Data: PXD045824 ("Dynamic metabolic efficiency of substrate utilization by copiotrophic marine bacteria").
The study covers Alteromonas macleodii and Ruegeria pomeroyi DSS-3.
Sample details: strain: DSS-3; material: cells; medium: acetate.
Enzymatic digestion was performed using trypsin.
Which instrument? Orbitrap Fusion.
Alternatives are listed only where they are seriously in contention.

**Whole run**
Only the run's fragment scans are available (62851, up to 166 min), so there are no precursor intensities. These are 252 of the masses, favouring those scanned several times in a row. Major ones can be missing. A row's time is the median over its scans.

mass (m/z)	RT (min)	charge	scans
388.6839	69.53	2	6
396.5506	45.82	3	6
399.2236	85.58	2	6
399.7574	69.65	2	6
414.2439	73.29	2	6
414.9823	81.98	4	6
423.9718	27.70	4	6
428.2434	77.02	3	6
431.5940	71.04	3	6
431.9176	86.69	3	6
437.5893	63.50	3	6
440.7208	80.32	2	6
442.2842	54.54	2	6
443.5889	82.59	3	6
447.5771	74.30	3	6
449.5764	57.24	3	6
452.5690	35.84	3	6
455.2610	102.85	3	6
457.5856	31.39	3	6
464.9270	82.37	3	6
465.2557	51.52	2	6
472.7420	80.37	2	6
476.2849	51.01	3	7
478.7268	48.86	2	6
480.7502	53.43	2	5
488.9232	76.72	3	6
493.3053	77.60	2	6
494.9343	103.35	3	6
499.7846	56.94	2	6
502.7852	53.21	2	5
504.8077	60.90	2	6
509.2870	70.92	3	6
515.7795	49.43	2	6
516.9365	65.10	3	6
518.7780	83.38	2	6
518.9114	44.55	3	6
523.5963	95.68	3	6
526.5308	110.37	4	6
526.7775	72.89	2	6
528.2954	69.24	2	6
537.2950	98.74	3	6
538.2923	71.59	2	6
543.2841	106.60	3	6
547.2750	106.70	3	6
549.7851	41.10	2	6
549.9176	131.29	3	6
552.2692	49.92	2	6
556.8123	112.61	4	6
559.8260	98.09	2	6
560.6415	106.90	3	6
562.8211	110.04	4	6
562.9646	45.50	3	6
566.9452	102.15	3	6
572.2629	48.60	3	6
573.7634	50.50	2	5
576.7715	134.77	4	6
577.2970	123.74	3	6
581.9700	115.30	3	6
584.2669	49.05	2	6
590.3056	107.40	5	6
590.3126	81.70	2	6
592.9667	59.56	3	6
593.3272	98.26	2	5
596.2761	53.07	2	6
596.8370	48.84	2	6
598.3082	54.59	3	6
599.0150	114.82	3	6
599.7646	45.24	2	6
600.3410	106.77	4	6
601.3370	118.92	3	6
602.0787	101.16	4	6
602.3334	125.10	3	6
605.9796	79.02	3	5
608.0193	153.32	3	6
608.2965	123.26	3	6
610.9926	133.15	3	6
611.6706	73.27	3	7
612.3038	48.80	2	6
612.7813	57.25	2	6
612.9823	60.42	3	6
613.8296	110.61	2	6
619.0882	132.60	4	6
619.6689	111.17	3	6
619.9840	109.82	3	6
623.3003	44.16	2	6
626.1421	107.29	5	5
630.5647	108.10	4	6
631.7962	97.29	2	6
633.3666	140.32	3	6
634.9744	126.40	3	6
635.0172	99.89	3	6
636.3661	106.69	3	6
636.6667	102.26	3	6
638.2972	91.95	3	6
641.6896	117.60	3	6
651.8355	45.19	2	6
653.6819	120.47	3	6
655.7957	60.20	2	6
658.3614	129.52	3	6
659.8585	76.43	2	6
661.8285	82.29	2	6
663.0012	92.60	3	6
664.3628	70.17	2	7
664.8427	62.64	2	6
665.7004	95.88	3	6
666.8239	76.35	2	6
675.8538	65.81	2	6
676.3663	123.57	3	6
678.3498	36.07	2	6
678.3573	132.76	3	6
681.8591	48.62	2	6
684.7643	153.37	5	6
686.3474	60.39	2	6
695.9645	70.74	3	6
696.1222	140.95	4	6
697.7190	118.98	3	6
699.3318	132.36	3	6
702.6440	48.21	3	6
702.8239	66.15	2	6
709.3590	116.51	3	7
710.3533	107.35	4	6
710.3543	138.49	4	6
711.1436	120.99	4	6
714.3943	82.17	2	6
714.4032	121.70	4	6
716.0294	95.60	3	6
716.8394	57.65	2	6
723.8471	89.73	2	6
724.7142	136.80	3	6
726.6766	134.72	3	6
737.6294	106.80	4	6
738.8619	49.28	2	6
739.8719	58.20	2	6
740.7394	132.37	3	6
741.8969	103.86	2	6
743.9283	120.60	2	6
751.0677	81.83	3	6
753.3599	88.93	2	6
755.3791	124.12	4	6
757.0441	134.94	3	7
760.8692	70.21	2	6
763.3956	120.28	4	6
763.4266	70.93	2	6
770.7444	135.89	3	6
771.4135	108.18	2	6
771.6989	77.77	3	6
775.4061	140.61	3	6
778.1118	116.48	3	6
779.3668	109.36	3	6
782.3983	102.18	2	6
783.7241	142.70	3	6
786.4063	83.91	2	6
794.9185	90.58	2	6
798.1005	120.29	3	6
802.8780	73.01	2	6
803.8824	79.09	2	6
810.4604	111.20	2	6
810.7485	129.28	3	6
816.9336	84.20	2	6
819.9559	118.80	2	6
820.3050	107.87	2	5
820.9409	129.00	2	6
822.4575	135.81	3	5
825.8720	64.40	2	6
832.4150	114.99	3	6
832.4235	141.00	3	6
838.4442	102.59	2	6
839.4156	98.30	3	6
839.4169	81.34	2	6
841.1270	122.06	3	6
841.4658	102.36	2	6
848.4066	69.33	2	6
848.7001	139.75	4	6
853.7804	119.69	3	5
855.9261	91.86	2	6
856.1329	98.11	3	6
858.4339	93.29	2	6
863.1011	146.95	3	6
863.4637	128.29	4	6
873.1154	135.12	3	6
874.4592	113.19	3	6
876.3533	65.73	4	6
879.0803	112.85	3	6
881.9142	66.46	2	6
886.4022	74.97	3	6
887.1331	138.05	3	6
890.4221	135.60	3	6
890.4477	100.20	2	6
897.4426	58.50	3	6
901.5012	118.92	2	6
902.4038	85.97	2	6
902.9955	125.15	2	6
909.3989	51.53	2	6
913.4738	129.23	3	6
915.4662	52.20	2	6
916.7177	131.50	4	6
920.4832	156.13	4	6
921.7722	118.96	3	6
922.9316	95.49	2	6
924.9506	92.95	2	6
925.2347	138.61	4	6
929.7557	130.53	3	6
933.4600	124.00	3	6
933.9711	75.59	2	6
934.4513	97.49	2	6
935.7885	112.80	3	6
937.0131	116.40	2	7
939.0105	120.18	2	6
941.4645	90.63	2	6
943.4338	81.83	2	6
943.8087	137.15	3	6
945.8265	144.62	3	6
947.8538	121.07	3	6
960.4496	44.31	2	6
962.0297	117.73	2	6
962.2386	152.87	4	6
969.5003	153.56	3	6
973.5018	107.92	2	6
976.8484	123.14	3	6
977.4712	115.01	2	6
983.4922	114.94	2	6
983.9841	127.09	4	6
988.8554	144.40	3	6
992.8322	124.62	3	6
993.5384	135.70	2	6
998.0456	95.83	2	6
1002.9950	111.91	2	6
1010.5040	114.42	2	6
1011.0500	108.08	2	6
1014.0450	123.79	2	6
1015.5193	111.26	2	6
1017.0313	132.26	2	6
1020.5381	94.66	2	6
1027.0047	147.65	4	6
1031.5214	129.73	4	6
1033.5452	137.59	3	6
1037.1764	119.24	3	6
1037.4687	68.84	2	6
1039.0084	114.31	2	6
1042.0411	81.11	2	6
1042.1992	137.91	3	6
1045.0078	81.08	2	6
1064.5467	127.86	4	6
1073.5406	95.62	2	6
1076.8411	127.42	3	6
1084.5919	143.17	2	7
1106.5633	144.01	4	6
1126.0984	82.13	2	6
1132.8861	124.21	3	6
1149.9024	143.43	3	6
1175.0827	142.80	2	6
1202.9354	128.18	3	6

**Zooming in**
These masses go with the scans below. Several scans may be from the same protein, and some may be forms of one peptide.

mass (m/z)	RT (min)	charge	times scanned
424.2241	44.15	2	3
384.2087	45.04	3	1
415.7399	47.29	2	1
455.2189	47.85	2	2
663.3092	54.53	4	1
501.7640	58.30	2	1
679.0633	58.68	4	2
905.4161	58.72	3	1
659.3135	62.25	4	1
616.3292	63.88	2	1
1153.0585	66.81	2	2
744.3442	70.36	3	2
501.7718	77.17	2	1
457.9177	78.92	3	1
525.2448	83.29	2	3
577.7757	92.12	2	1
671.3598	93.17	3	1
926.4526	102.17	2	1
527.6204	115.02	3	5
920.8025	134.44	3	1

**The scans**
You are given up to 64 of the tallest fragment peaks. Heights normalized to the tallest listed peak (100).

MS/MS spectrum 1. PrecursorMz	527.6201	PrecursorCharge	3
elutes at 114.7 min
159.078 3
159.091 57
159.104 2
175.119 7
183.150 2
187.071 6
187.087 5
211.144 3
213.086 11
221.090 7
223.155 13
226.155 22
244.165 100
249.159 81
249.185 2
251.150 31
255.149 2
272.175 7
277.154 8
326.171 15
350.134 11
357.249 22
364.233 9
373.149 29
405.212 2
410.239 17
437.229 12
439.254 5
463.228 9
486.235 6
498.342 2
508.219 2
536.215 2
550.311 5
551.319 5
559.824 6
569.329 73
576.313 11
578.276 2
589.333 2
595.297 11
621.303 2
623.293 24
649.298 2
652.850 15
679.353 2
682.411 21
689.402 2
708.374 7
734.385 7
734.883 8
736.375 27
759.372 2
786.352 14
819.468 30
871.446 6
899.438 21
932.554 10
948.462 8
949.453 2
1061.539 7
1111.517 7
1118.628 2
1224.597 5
Assigned peaks: 244.165 y2, 249.159 a2, 569.329 y5, 159.091 W immonium, 251.150 int(LH), 819.468 y7, 373.149 int(GEW), 357.249 y3, 226.155 y2-H2O, 682.411 y6, 899.438 b7, 410.239 y7++, 326.171 int(IPD), 652.850 y11++, 223.155 int(LH-CO), 437.229 int(WLH), 213.086 int(PD), 350.134 int(YGE), 932.554 y8, 463.228 int(HIPD), 364.233 int(LHI), 277.154 b2, 734.883 y12++ isotope, 221.090 int(YG), 734.385 y12++, 559.824 y9++, 486.235 int(GEWL), 187.071 int(GE), 871.446 a7, 1224.597 b10, 551.319 y5-H2O, 439.254 int(IPDL), 550.311 int(WLHI), 211.144 int(IP), 536.215 int(YGEW), 1118.628 y9, 183.150 int(IP-CO), 649.298 b5, 621.303 a5
Peptide call: LYGEWLHIPDLPK, probability 99%
Protein: DUF4399 domain-containing protein (SPO2877, Q5LPH1)

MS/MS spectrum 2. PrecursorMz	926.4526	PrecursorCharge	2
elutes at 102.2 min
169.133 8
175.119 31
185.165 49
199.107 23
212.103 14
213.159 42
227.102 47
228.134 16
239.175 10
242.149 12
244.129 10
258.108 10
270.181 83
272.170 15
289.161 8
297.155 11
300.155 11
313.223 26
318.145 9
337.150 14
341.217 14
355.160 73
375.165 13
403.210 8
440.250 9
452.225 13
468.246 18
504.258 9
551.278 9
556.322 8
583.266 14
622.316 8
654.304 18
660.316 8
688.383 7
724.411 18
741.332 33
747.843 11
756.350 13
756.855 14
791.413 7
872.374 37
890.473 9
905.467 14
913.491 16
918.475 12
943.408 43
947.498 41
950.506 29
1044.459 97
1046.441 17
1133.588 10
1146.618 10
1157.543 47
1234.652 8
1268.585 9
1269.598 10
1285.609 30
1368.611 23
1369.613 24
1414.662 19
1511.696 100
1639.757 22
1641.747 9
Assigned peaks: 1511.696 y13, 1044.459 y9, 270.181 b3, 355.160 int(PEQ), 185.165 a2, 1157.543 y10, 227.102 int(PE), 943.408 y8, 213.159 b2, 872.374 y7, 741.332 y6, 175.119 y1, 1285.609 y11, 313.223 a4, 199.107 int(PE-CO), 1639.757 y15, 654.304 y5, 468.246 int(PEQL), 228.134 int(VGA), 583.266 y4, 341.217 b4, 756.855 y13++ isotope, 337.150 int(PEQ-H2O), 452.225 y3, 756.350 y13++, 242.149 int(QL), 747.843 y13-NH3++, 1269.598 y11-NH3 isotope, 258.108 int(EQ), 1268.585 y11-NH3, 289.161 y2
Peptide call: LVGAPEQLTAMSAMYNR, probability 90%
Protein: Aromatic 1,2-dioxygenase, alpha subunit (SPO1451, Q5LTG3)
Likely co-fragmented peptide: SFTVQSAGSPAQLIDQPVPEPAPGQVR [z=3] - 556.322 y5, 724.411 y7, 950.506 y9, 1146.618 y11

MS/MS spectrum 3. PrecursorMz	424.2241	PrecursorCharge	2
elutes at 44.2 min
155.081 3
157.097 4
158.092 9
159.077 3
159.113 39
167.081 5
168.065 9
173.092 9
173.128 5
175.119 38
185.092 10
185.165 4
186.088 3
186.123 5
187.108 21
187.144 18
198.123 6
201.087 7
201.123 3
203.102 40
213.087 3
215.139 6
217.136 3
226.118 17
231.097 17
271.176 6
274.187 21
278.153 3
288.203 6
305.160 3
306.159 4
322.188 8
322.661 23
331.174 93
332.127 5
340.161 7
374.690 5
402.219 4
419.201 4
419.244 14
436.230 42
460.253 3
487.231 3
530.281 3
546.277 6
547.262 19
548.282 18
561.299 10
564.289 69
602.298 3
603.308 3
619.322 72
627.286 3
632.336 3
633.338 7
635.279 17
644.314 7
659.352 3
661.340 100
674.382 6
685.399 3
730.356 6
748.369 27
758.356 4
Assigned peaks: 661.340 y5, 331.174 y5++, 564.289 y4, 436.230 y3, 159.113 a2, 175.119 y1, 748.369 y6, 322.661 y5-NH3++, 187.108 b2, 547.262 y4-NH3, 226.118 int(PQ), 185.092 int(SP), 158.092 y1-NH3, 322.188 y2, 644.314 y5-NH3, 340.161 int(PQN), 198.123 int(PQ-CO), 730.356 y6-H2O, 546.277 y4-H2O, 374.690 y6++, 167.081 int(SP-H2O), 157.097 int(SP-CO), 419.201 y3-NH3, 487.231 int(PQNF), 305.160 y2-NH3
Peptide call: VSPQNFR, probability 99%
Protein: DUF4399 domain-containing protein (SPO2877, Q5LPH1)

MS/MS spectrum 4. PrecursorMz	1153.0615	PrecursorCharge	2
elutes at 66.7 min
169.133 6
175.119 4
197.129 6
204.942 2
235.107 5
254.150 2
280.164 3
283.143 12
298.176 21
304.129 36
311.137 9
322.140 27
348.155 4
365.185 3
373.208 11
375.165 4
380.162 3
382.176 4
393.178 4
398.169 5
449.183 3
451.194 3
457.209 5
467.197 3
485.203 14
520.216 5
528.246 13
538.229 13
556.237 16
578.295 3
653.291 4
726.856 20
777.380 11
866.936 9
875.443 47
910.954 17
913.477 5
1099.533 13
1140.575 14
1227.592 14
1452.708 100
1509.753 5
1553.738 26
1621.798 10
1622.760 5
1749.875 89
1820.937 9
Assigned peaks: 1452.708 y14, 1749.875 y17, 875.443 y17++, 304.129 b3-H2O, 322.140 b3, 1553.738 y15, 298.176 int(PVT), 726.856 y14++, 910.954 y18++, 556.237 b5, 485.203 b4, 1227.592 y12, 528.246 a5, 1099.533 y10, 538.229 b5-H2O, 283.143 int(FY-CO), 373.208 y3, 777.380 y15++, 311.137 int(FY), 866.936 y17-NH3++, 169.133 int(PV-CO), 197.129 int(PV), 913.477 y8, 457.209 a4, 398.169 int(SFY), 235.107 int(SF), 653.291 b6, 382.176 int(FYA), 467.197 b4-H2O, 280.164 int(PVT-H2O), 380.162 int(SFY-H2O)
Peptide call: SSFYAPVTPQGAGESERPAPEK, probability 90%
Protein: (S)-ureidoglycine aminohydrolase cupin domain-containing protein (SPO3326, Q5LN86)

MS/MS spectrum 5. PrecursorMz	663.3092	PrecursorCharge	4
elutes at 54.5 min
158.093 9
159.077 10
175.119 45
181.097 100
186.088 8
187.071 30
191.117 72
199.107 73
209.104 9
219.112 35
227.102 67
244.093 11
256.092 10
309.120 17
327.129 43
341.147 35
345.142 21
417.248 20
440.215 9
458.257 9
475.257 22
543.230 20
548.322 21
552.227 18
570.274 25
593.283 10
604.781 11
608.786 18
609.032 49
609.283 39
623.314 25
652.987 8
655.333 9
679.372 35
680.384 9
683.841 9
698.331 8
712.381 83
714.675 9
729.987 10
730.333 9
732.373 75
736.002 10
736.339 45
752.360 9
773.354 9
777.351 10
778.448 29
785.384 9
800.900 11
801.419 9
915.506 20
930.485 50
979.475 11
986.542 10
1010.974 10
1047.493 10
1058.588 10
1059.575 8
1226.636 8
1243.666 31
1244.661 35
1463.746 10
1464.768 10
Assigned peaks: 732.373 y14++, 191.117 a2, 609.032 y23++++ isotope, 609.283 y23++++ 2nd isotope, 219.112 b2, 341.147 int(PEN), 679.372 y6, 778.448 y7, 417.248 y4, 915.506 y8, 608.786 y23++++, 244.093 int(GEG), 800.900 y15++, 736.002 y21+++, 986.542 y9, 1010.974 y19++, 1463.746 y14, 458.257 y8++, 655.333 y12++, 683.841 y13++
Peptide call: FAPENASAM(ox)DHPGEGHAHVYVNGVK, probability 99%
Protein: DUF4399 domain-containing protein (SPO2877, Q5LPH1)

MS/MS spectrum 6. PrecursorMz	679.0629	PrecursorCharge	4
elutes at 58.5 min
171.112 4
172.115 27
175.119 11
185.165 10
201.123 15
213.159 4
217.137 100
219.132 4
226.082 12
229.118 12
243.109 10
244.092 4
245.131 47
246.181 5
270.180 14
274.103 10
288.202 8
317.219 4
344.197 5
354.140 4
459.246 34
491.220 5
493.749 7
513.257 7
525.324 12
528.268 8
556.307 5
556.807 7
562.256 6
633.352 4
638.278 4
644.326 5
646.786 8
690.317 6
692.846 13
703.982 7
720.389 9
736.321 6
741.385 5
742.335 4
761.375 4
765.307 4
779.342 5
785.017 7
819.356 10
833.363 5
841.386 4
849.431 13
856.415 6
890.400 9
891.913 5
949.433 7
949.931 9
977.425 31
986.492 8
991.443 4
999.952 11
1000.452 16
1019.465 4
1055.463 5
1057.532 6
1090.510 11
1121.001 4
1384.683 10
Assigned peaks: 217.137 a2, 245.131 b2, 1000.452 y19++ isotope, 201.123 y4-NH3++, 692.846 y14++, 849.431 y9, 229.118 int(VE), 226.082 int(EN-H2O), 999.952 y19++, 185.165 int(LV-CO), 1384.683 y14, 243.109 int(NQ), 720.389 y8, 949.931 y18++ isotope, 986.492 y10, 949.433 y18++, 493.749 y10++, 1057.532 y11, 891.913 y17++, 644.326 y13++, 246.181 y2, 1055.463 y20-NH3++, 344.197 b3, 991.443 y19-NH3++, 171.112 int(VA), 244.092 int(EN), 213.159 int(LV), 761.375 y15++, 1121.001 y21++, 354.140 int(HES), 317.219 y3, 633.352 y7, 841.386 y16++
Peptide call: MLVENQTDTC(cam)HPMVAHESSAGTAVK, probability 99%
Protein: Aromatic 1,2-dioxygenase, alpha subunit (SPO1451, Q5LTG3)

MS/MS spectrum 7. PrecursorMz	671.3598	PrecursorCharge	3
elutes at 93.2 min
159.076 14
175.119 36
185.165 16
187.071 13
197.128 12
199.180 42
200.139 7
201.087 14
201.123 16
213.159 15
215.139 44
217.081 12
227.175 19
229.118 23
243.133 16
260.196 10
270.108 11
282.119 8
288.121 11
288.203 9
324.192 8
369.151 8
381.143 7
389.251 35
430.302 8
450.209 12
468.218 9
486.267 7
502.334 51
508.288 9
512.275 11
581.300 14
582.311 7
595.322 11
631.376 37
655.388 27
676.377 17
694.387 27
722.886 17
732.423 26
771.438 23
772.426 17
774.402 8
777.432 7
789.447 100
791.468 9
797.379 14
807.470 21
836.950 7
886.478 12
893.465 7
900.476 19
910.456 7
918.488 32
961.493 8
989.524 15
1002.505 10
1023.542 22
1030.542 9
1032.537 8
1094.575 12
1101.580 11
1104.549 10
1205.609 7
Assigned peaks: 789.447 y7, 502.334 y4, 215.139 int(LT), 199.180 a2, 631.376 y5, 175.119 y1, 389.251 y3, 918.488 y8, 694.387 b7, 732.423 y6, 771.438 y7-H2O, 1023.542 b10, 807.470 b8, 900.476 y8-H2O, 227.175 b2, 772.426 y7-NH3, 676.377 b7-H2O, 185.165 int(VL-CO), 201.123 int(LS), 213.159 int(VL), 989.524 y9, 201.087 int(AE), 159.076 int(GT), 187.071 int(DA), 197.128 int(LT-H2O), 1094.575 b11, 217.081 int(TD), 512.275 b10++, 595.322 b6, 270.108 int(TDA-H2O), 288.121 int(TDA), 1104.549 y10, 508.288 b5, 288.203 y2, 282.119 int(SGH), 369.151 int(SGHS), 1205.609 y11
Peptide call: ILSGHSVLTDAEGTEITLR, probability 99%
Protein: (S)-ureidoglycine aminohydrolase cupin domain-containing protein (SPO3326, Q5LN86)
Likely co-fragmented peptide: EIVEVSGAKVDINDDGIIK [z=3] - 243.133 b2, 260.196 y2, 430.302 y4, 774.402 y7, 1002.505 y9, 1101.580 y10

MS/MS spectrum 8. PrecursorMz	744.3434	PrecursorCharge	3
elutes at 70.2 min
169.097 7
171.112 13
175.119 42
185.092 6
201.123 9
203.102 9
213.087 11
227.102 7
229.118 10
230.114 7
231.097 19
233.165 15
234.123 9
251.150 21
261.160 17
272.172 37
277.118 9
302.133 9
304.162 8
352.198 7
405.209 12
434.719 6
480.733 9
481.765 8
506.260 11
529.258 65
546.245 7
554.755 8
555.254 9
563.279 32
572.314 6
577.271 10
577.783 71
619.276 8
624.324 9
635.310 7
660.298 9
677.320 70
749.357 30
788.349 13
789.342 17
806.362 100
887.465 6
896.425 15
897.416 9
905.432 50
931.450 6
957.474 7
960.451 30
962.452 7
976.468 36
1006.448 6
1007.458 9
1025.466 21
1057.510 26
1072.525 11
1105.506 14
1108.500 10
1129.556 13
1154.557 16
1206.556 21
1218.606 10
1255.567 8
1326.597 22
Assigned peaks: 806.362 y7, 677.320 y6, 905.432 y8, 175.119 y1, 976.468 y9, 563.279 y5, 749.357 b7, 1326.597 b12, 251.150 b2, 1206.556 y11, 1025.466 b9, 231.097 int(ET), 789.342 y7-NH3, 896.425 b8, 1105.506 y10, 788.349 y7-H2O, 171.112 int(AV), 405.209 y3, 506.260 y4, 213.087 int(ET-H2O), 229.118 int(VE), 1108.500 b10-H2O, 277.118 int(FE), 201.123 int(VE-CO), 203.102 int(TT), 302.133 int(TEA), 555.254 b10-NH3++, 1007.458 b9-H2O, 660.298 y6-NH3, 554.755 b10-H2O++, 619.276 b11-H2O++, 1255.567 b11, 304.162 y2, 352.198 b3, 635.310 b6, 227.102 int(PE), 546.245 y5-NH3, 185.092 int(TT-H2O)
Peptide call: LHTGPENFETEAVENGTTER, probability 99%
Protein: Aromatic 1,2-dioxygenase, alpha subunit (SPO1451, Q5LTG3)

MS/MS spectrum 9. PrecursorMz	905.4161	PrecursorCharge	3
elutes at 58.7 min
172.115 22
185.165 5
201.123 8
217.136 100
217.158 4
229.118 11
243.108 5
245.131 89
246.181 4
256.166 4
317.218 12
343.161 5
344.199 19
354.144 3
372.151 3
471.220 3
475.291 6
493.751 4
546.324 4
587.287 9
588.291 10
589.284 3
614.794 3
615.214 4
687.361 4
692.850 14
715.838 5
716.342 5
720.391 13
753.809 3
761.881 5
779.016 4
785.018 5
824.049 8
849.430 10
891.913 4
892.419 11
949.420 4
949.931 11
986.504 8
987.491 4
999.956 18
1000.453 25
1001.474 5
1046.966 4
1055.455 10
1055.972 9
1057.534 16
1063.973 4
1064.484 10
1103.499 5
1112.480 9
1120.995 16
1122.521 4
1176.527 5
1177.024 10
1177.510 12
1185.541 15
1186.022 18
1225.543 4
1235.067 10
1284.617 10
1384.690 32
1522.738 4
Assigned peaks: 217.136 a2, 245.131 b2, 1384.690 y14, 1000.453 y19++ isotope, 344.199 b3, 999.956 y19++, 1057.534 y11, 1120.995 y21++, 1185.541 y22++, 692.850 y14++, 720.391 y8, 317.218 y3, 892.419 y17++ isotope, 229.118 int(VE), 588.291 b5 isotope, 849.430 y9, 1055.455 y20-NH3++, 1177.024 y22-NH3++, 1235.067 y23++, 1064.484 y20++ isotope, 1112.480 y21-NH3++, 587.287 b5, 201.123 y4-NH3++, 986.504 y10, 475.291 y5, 243.108 int(NQ), 1176.527 y22-H2O++, 343.161 int(VEN), 1225.543 b23-H2O++, 246.181 y2, 949.420 y18++, 891.913 y17++, 493.751 y10++, 1063.973 y20++, 546.324 y6, 471.220 int(VENQ), 354.144 int(HES), 372.151 int(ENQ)
Peptide call: MLVENQTDTC(cam)HPMVAHESSAGTAVK isolated at M+1, probability 98%
Protein: Aromatic 1,2-dioxygenase, alpha subunit (SPO1451, Q5LTG3)

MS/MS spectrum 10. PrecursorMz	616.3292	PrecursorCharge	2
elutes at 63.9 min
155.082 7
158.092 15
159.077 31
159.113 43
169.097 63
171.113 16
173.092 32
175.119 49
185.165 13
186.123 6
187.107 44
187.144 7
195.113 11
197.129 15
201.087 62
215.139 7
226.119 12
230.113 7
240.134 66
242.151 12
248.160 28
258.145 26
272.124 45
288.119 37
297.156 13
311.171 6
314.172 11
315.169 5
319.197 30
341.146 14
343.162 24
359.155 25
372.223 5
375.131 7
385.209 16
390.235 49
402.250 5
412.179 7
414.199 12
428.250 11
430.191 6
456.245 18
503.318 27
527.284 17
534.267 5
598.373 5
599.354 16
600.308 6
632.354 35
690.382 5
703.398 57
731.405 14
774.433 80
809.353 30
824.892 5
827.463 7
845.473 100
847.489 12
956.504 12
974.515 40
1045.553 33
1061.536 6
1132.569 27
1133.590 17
Assigned peaks: 845.473 y9, 774.433 y8, 240.134 b3-H2O, 169.097 b2-H2O, 201.087 int(AE), 703.398 y7, 390.235 y4, 272.124 int(AEA), 187.107 b2, 159.113 a2, 974.515 y10, 288.119 int(SAE), 1045.553 y11, 173.092 int(AT), 159.077 int(SA), 319.197 y3, 248.160 y2, 503.318 y5, 258.145 b3, 359.155 int(SAEA), 343.162 int(AEAA), 385.209 int(AAEI), 956.504 y10-H2O, 314.172 int(AEI), 155.082 int(AT-H2O), 827.463 y9-H2O, 372.223 y4-H2O
Peptide call: VSAEAAAEIAATK, probability 99%
Protein: S-adenosylmethionine:tRNA ribosyltransferase-isomerase (queA, Q5LRA3)

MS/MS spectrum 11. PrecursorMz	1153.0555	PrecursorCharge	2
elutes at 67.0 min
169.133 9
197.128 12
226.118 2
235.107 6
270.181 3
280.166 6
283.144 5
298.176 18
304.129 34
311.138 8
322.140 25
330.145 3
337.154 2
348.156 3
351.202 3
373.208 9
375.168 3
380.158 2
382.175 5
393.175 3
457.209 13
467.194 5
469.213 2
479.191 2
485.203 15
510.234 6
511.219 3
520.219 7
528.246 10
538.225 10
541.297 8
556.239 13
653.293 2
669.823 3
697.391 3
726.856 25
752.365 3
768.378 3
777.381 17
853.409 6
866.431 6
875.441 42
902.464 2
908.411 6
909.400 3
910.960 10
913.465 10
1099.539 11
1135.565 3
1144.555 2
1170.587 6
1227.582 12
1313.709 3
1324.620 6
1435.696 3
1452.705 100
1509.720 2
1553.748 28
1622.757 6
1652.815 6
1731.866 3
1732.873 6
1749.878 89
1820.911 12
Same precursor as scan 4 and at about the same time. The peaks in common include scan 4's y10, y14, y14++, y15, y15++, y17, y17++ and y18++.
Assigned peaks: 1452.705 y14, 1749.878 y17, 875.441 y17++, 304.129 b3-H2O, 1553.748 y15, 322.140 b3, 726.856 y14++, 298.176 int(PVT), 777.381 y15++, 485.203 b4, 457.209 a4, 556.239 b5, 1820.911 y18, 197.128 int(PV), 1099.539 y10, 913.465 y8, 910.960 y18++, 538.225 b5-H2O, 528.246 a5, 169.133 int(PV-CO), 373.208 y3, 311.138 int(FY), 541.297 y5, 235.107 int(SF), 280.166 int(PVT-H2O), 853.409 b8, 1732.873 y17-H2O isotope, 866.431 y17-H2O++, 1652.815 y16, 467.194 b4-H2O, 382.175 int(FYA), 283.144 int(FY-CO), 669.823 y13-NH3++, 768.378 y15-H2O++, 1731.866 y17-H2O, 752.365 b7, 697.391 y6, 1144.555 precursor-NH3++, 653.293 b6, 226.118 int(PQ)
Peptide call: SSFYAPVTPQGAGESERPAPEK, probability 99%
Protein: (S)-ureidoglycine aminohydrolase cupin domain-containing protein (SPO3326, Q5LN86)

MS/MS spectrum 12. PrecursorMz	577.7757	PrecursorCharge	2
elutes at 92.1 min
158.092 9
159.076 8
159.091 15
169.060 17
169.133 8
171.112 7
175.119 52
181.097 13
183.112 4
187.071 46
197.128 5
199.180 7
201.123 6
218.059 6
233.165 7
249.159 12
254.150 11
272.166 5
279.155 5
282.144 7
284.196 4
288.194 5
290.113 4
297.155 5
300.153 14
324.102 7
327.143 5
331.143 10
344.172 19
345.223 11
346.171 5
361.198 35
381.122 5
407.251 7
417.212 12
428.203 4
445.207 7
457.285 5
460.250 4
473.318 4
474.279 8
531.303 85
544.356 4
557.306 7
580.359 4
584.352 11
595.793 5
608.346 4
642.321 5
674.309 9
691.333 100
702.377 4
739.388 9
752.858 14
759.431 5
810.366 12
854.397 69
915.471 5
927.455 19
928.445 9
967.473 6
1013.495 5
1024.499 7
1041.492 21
Assigned peaks: 691.333 y5, 531.303 y4, 854.397 y6, 175.119 y1, 187.071 b2, 361.198 y2, 344.172 y2-NH3, 169.060 b2-H2O, 159.091 W immonium, 300.153 b3, 331.143 int(C(cam)GI), 158.092 y1-NH3, 674.309 y5-NH3, 474.279 y3, 159.076 a2, 282.144 b3-H2O, 171.112 int(GL), 1024.499 y8, 445.207 b4-H2O, 324.102 int(YC(cam)), 967.473 y7, 218.059 int(C(cam)G), 346.171 y5++, 381.122 int(YC(cam)G)
Peptide call: EGLYC(cam)GIWR isolated at M+1, probability 99%
Protein: (S)-ureidoglycine aminohydrolase cupin domain-containing protein (SPO3326, Q5LN86)

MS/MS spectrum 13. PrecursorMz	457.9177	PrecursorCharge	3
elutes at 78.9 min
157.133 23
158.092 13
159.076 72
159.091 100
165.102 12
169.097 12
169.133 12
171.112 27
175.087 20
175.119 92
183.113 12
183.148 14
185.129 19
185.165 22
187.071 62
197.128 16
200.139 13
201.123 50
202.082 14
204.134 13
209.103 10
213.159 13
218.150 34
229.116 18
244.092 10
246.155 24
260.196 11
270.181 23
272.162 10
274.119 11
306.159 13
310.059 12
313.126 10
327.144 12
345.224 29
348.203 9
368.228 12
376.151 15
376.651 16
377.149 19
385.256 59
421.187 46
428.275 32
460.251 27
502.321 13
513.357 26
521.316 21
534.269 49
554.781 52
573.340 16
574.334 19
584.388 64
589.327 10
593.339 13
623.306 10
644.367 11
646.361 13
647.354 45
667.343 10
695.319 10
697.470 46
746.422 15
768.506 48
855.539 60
Assigned peaks: 159.091 W immonium, 175.119 y1, 159.076 a2, 584.388 y5, 187.071 b2, 855.539 y8, 385.256 y3, 768.506 y7, 697.470 y6, 428.275 y8++, 513.357 y4, 157.133 int(AL-CO), 521.316 y9++, 185.129 int(AL), 593.339 y11++, 158.092 y1-NH3, 200.139 int(AK), 368.228 y3-NH3, 274.119 int(SW), 244.092 b3, 272.162 int(SAL)
Peptide call: ADGSWSALAKPLR, probability 99%
Protein: S-adenosylmethionine:tRNA ribosyltransferase-isomerase (queA, Q5LRA3)
Likely co-fragmented peptide: GLVLLGC(cam)GK [z=2] - 171.112 b2, 204.134 y2, 270.181 b3, 421.187 y4, 534.269 y5, 647.354 y6, 746.422 y7

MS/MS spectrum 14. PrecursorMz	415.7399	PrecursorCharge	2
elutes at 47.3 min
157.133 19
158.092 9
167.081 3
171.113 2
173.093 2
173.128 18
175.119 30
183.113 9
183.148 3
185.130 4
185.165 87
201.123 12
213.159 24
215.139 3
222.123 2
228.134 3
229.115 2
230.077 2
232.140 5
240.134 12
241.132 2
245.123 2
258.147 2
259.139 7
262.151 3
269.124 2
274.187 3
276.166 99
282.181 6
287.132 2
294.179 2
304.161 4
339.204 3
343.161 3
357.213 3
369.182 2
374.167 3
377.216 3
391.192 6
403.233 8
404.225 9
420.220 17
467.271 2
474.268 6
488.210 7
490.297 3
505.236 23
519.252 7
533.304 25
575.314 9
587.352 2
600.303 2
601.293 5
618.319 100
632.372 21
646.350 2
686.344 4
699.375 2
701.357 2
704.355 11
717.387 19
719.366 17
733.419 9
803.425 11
Assigned peaks: 618.319 y5, 276.166 y2, 185.165 a2, 175.119 y1, 213.159 b2, 505.236 y4, 717.387 y6, 158.092 y1-NH3, 259.139 y2-NH3, 488.210 y4-NH3, 391.192 y3, 601.293 y5-NH3, 228.134 int(LN), 374.167 y3-NH3, 343.161 int(LND), 230.077 int(ND), 600.303 y5-H2O, 699.375 y6-H2O
Peptide call: LVLNDTR, probability 98%
Protein: S-adenosylmethionine:tRNA ribosyltransferase-isomerase (queA, Q5LRA3)

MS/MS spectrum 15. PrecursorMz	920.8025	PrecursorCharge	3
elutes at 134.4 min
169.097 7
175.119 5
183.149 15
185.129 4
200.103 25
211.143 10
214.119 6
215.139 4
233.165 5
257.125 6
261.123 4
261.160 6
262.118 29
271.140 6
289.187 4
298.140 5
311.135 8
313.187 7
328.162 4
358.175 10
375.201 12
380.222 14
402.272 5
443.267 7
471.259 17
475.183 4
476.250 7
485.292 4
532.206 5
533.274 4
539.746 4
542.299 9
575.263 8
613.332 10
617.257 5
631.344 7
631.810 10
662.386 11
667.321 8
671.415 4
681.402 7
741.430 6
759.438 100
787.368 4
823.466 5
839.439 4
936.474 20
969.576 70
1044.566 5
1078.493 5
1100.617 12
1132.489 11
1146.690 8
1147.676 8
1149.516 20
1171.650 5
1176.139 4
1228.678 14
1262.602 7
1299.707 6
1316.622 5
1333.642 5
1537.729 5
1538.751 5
Assigned peaks: 759.438 y7, 969.576 y9, 262.118 b2, 200.103 int(AQ), 1149.516 b11, 471.259 int(LPPY), 183.149 int(PL-CO), 380.222 y7++, 1228.678 y12, 1100.617 y10, 375.201 b3, 1132.489 b11-NH3, 662.386 y6, 211.143 int(PL), 613.332 int(PPYIAA), 358.175 b3-NH3, 542.299 y10-NH3++, 1262.602 b12, 476.250 b4, 313.187 int(LAQ), 1299.707 y13, 257.125 int(QAG), 271.140 int(AQA), 1333.642 b13, 402.272 y4, 1316.622 b13-NH3, 617.257 int(PDFDAA), 1078.493 b10, 1171.650 y11, 215.139 int(LT), 289.187 y3, 475.183 int(PDFD), 328.162 int(AQAG), 533.274 b5, 485.292 y9++, 185.129 int(AL), 261.123 int(PY)
Peptide call: FNLTGPDFDAALAQAGAMPLPPYIAAK, probability 99%
Protein: S-adenosylmethionine:tRNA ribosyltransferase-isomerase (queA, Q5LRA3)

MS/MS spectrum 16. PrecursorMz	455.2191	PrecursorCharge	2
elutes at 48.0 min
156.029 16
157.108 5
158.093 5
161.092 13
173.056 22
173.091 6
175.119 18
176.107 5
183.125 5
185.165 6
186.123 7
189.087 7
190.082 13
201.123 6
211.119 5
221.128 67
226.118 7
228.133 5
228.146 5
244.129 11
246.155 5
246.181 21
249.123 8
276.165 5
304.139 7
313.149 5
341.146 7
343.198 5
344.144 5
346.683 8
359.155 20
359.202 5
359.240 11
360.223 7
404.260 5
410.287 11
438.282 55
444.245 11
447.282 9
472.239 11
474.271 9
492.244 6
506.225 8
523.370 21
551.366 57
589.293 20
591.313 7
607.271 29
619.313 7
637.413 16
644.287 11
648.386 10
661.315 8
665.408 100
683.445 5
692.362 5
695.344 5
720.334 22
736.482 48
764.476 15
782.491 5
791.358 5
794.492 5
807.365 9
Assigned peaks: 221.128 a2, 607.271 b5, 173.056 y2-NH3, 359.155 int(KDD), 190.082 y2, 644.287 y6-NH3, 472.239 int(KDDI), 249.123 b2, 661.315 y6, 506.225 int(FKDD), 304.139 b5++, 492.244 b4, 791.358 y7-NH3, 344.144 int(DDI)
Peptide call: TFKDDING, probability 95%
Protein: NfeD-like C-terminal domain-containing protein (SPO2618, Q5LQ78)
Likely co-fragmented peptide: RAPLLNVK [z=2] - 228.146 b2, 246.181 y2, 360.223 y3, 438.282 b4, 551.366 b5, 665.408 b6, 683.445 y6, 764.476 b7

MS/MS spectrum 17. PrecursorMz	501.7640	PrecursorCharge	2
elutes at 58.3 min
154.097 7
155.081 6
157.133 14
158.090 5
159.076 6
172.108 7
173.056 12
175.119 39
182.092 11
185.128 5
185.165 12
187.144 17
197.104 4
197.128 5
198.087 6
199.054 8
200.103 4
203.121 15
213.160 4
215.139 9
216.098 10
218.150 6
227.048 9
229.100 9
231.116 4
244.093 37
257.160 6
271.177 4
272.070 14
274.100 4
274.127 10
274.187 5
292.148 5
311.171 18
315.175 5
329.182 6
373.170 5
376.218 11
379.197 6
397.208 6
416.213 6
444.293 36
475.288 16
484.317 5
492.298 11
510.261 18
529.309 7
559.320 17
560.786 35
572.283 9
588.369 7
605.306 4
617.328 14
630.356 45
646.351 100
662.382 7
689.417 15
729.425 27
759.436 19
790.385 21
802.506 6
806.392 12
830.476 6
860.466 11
Assigned peaks: 646.351 y6, 175.119 y1, 244.093 b3, 444.293 y4, 759.436 y7, 559.320 y5, 173.056 b2, 216.098 a3, 257.160 y2-NH3, 830.476 y8, 373.170 int(SDAV), 274.187 y2, 158.090 y1-NH3
Peptide call: GDAISDAVVR, probability 99%
Protein: S-adenosylmethionine:tRNA ribosyltransferase-isomerase (queA, Q5LRA3)

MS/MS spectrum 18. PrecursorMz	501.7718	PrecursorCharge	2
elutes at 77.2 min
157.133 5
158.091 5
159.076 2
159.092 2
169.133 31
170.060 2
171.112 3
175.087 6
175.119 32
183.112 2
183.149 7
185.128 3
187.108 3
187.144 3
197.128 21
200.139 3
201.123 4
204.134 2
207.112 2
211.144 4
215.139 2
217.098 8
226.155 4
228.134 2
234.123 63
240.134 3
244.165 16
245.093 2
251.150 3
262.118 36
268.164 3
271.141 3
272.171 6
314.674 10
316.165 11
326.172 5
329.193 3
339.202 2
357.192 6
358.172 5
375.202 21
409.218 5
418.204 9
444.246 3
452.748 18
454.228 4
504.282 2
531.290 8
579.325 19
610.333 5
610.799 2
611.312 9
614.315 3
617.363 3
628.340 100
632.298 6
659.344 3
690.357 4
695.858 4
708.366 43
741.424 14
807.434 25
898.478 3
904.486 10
Assigned peaks: 628.340 y6, 234.123 a2, 262.118 b2, 175.119 y1, 375.202 b3, 741.424 y7, 314.674 y6++, 418.204 y4, 611.312 y6-NH3, 531.290 y5, 183.149 int(IP-CO), 357.192 b3-H2O, 158.091 y1-NH3, 358.172 b3-NH3, 610.333 y6-H2O, 211.144 int(IP), 454.228 int(PLGAD), 268.164 int(PLG), 171.112 int(LG), 245.093 b2-NH3, 339.202 int(PLGA)
Peptide call: NFIPLGADR, probability 99%
Protein: Aromatic 1,2-dioxygenase, alpha subunit (SPO1451, Q5LTG3)
Likely co-fragmented peptide: VPVEGISFR [z=2] - 197.128 b2, 409.218 y3, 579.325 y5, 708.366 y6, 807.434 y7, 904.486 y8

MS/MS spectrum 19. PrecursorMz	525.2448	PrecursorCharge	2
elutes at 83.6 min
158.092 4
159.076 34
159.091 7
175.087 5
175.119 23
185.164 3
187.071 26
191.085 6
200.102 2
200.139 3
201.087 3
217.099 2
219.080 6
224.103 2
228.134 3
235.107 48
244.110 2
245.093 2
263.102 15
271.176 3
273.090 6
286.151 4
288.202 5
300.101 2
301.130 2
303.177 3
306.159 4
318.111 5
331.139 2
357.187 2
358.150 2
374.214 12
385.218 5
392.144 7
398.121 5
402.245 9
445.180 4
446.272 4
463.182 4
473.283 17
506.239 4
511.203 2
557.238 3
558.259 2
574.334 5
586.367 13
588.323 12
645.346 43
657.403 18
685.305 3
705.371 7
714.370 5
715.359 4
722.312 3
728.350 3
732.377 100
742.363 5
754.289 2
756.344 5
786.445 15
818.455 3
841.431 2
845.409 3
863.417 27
Assigned peaks: 732.377 y6, 645.346 y5, 159.076 a2, 863.417 y7, 187.071 b2, 175.119 y1, 588.323 y4, 402.245 y3, 159.091 W immonium, 219.080 int(MS), 191.085 int(MS-CO), 318.111 b3, 714.370 y6-H2O, 288.202 y2, 385.218 y3-NH3, 158.092 y1-NH3, 445.180 int(SGWN), 286.151 y4-NH3++, 845.409 y7-H2O, 200.139 int(NL-CO), 271.176 y2-NH3, 228.134 int(NL), 358.150 int(GWN), 331.139 int(SGW), 300.101 b3-H2O, 301.130 int(WN)
Peptide call: DAMSGWNLR, probability 99%
Protein: DUF4399 domain-containing protein (SPO2877, Q5LPH1)
Likely co-fragmented peptide: DFEALVAQR [z=2] - 263.102 b2, 303.177 y2, 374.214 y3, 392.144 b3, 463.182 b4, 473.283 y4, 586.367 y5, 657.403 y6, 786.445 y7

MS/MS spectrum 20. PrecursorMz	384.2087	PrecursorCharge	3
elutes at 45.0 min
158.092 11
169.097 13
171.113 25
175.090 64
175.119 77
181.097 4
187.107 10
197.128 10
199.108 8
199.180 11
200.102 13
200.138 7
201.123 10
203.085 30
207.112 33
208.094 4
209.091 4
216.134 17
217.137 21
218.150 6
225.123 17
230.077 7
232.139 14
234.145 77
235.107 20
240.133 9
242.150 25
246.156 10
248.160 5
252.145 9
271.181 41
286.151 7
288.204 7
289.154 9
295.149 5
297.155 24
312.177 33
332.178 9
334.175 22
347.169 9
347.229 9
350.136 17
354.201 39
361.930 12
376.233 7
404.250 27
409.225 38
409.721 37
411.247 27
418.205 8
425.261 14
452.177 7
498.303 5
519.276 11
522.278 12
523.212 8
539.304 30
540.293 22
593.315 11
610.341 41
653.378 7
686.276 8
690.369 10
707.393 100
Assigned peaks: 707.393 y6, 175.119 y1, 175.090 a2, 610.341 y5, 354.201 y6++, 409.721 y7-NH3++, 312.177 y2, 203.085 b2, 539.304 y4, 411.247 y3, 242.150 int(IQ), 297.155 int(QPA), 540.293 y9++, 200.102 int(AQ), 169.097 int(PA), 522.278 y4-NH3, 593.315 y5-NH3, 158.092 y1-NH3, 690.369 y6-NH3, 295.149 y2-NH3
Peptide call: AMIQPAQVHR, probability 99%
Protein: Aromatic 1,2-dioxygenase, alpha subunit (SPO1451, Q5LTG3)

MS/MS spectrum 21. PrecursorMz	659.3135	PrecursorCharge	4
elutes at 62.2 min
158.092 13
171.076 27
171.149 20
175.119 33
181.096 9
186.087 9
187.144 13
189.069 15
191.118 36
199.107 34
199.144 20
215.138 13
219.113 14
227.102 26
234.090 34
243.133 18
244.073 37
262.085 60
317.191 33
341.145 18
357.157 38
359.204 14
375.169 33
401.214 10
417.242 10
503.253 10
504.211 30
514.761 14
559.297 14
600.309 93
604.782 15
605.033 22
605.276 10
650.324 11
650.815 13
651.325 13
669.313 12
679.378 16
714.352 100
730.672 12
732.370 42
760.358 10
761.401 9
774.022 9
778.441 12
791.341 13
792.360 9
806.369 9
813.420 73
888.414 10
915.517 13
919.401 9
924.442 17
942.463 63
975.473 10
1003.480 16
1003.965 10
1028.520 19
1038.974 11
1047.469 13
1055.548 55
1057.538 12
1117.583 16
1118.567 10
Relative to scan 5, this peptide measures about 15.98 Da lighter. The peaks in common include scan 5's b2, y4, y6, y7, y8 and y14++. Moved by the same mass, divided by the ion's charge: that scan's y21+++ to 730.672, y23++++ to 604.782.
Assigned peaks: 732.370 y14++, 191.118 a2, 605.033 y23++++ isotope, 679.378 y6, 604.782 y23++++, 219.113 b2, 915.517 y8, 730.672 y21+++, 778.441 y7, 417.242 y4, 919.401 b9
Peptide call: FAPENASAMDHPGEGHAHVYVNGVK, probability 90%
Protein: DUF4399 domain-containing protein (SPO2877, Q5LPH1)
Likely co-fragmented peptide: C(cam)TLEVNPADAAR [z=2] - 175.119 y1, 262.085 b2, 317.191 y3, 375.169 b3, 503.253 y5, 504.211 b4, 600.309 y6, 714.352 y7, 813.420 y8, 942.463 y9, 1055.548 y10

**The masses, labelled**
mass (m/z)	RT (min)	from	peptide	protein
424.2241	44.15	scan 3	VSPQNFR	DUF4399 domain-containing protein (Q5LPH1)
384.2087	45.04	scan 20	AMIQPAQVHR	Aromatic 1,2-dioxygenase, alpha subunit (Q5LTG3)
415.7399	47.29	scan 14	LVLNDTR	queA
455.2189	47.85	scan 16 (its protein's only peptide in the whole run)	TFKDDING	NfeD-like C-terminal domain-containing protein (Q5LQ78) (rests on one peptide)
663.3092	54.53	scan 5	FAPENASAM(ox)DHPGEGHAHVYVNGVK	DUF4399 domain-containing protein (Q5LPH1)
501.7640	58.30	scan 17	GDAISDAVVR	queA
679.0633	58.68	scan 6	MLVENQTDTC(cam)HPMVAHESSAGTAVK	Aromatic 1,2-dioxygenase, alpha subunit (Q5LTG3)
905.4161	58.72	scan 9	MLVENQTDTC(cam)HPMVAHESSAGTAVK isolated at M+1	Aromatic 1,2-dioxygenase, alpha subunit (Q5LTG3)
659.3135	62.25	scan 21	FAPENASAMDHPGEGHAHVYVNGVK	DUF4399 domain-containing protein (Q5LPH1)
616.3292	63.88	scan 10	VSAEAAAEIAATK	queA
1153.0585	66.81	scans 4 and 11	SSFYAPVTPQGAGESERPAPEK	(S)-ureidoglycine aminohydrolase cupin domain-containing protein (Q5LN86)
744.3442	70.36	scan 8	LHTGPENFETEAVENGTTER	Aromatic 1,2-dioxygenase, alpha subunit (Q5LTG3)
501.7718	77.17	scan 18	NFIPLGADR	Aromatic 1,2-dioxygenase, alpha subunit (Q5LTG3)
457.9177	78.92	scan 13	ADGSWSALAKPLR	queA
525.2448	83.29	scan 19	DAMSGWNLR	DUF4399 domain-containing protein (Q5LPH1)
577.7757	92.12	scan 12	EGLYC(cam)GIWR isolated at M+1	(S)-ureidoglycine aminohydrolase cupin domain-containing protein (Q5LN86)
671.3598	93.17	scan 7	ILSGHSVLTDAEGTEITLR	(S)-ureidoglycine aminohydrolase cupin domain-containing protein (Q5LN86)
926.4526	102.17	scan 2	LVGAPEQLTAMSAMYNR	Aromatic 1,2-dioxygenase, alpha subunit (Q5LTG3)
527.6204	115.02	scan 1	LYGEWLHIPDLPK	DUF4399 domain-containing protein (Q5LPH1)
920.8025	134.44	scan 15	FNLTGPDFDAALAQAGAMPLPPYIAAK	queA

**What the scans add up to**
- Scans 1, 3, 5, 19 and 21: 4 peptides of DUF4399 domain-containing protein (SPO2877, Q5LPH1). These scans cover residues 75-115 and 119-131 of its 164 residues.
- Scans 2, 6, 8, 9, 18 and 20: 5 peptides of Aromatic 1,2-dioxygenase, alpha subunit (SPO1451, Q5LTG3). These scans cover residues 8-17, 201-225, 325-333, 343-359 and 396-415 of its 441 residues.
- Scans 4, 7, 11 and 12: 3 peptides of (S)-ureidoglycine aminohydrolase cupin domain-containing protein (SPO3326, Q5LN86). These scans cover residues 2-23, 40-48 and 66-84 of its 113 residues.
- Scans 10, 13, 14, 15 and 17: 5 peptides of S-adenosylmethionine:tRNA ribosyltransferase-isomerase (queA, Q5LRA3). These scans cover residues 33-42, 54-60, 92-104, 134-160 and 238-250 of its 349 residues.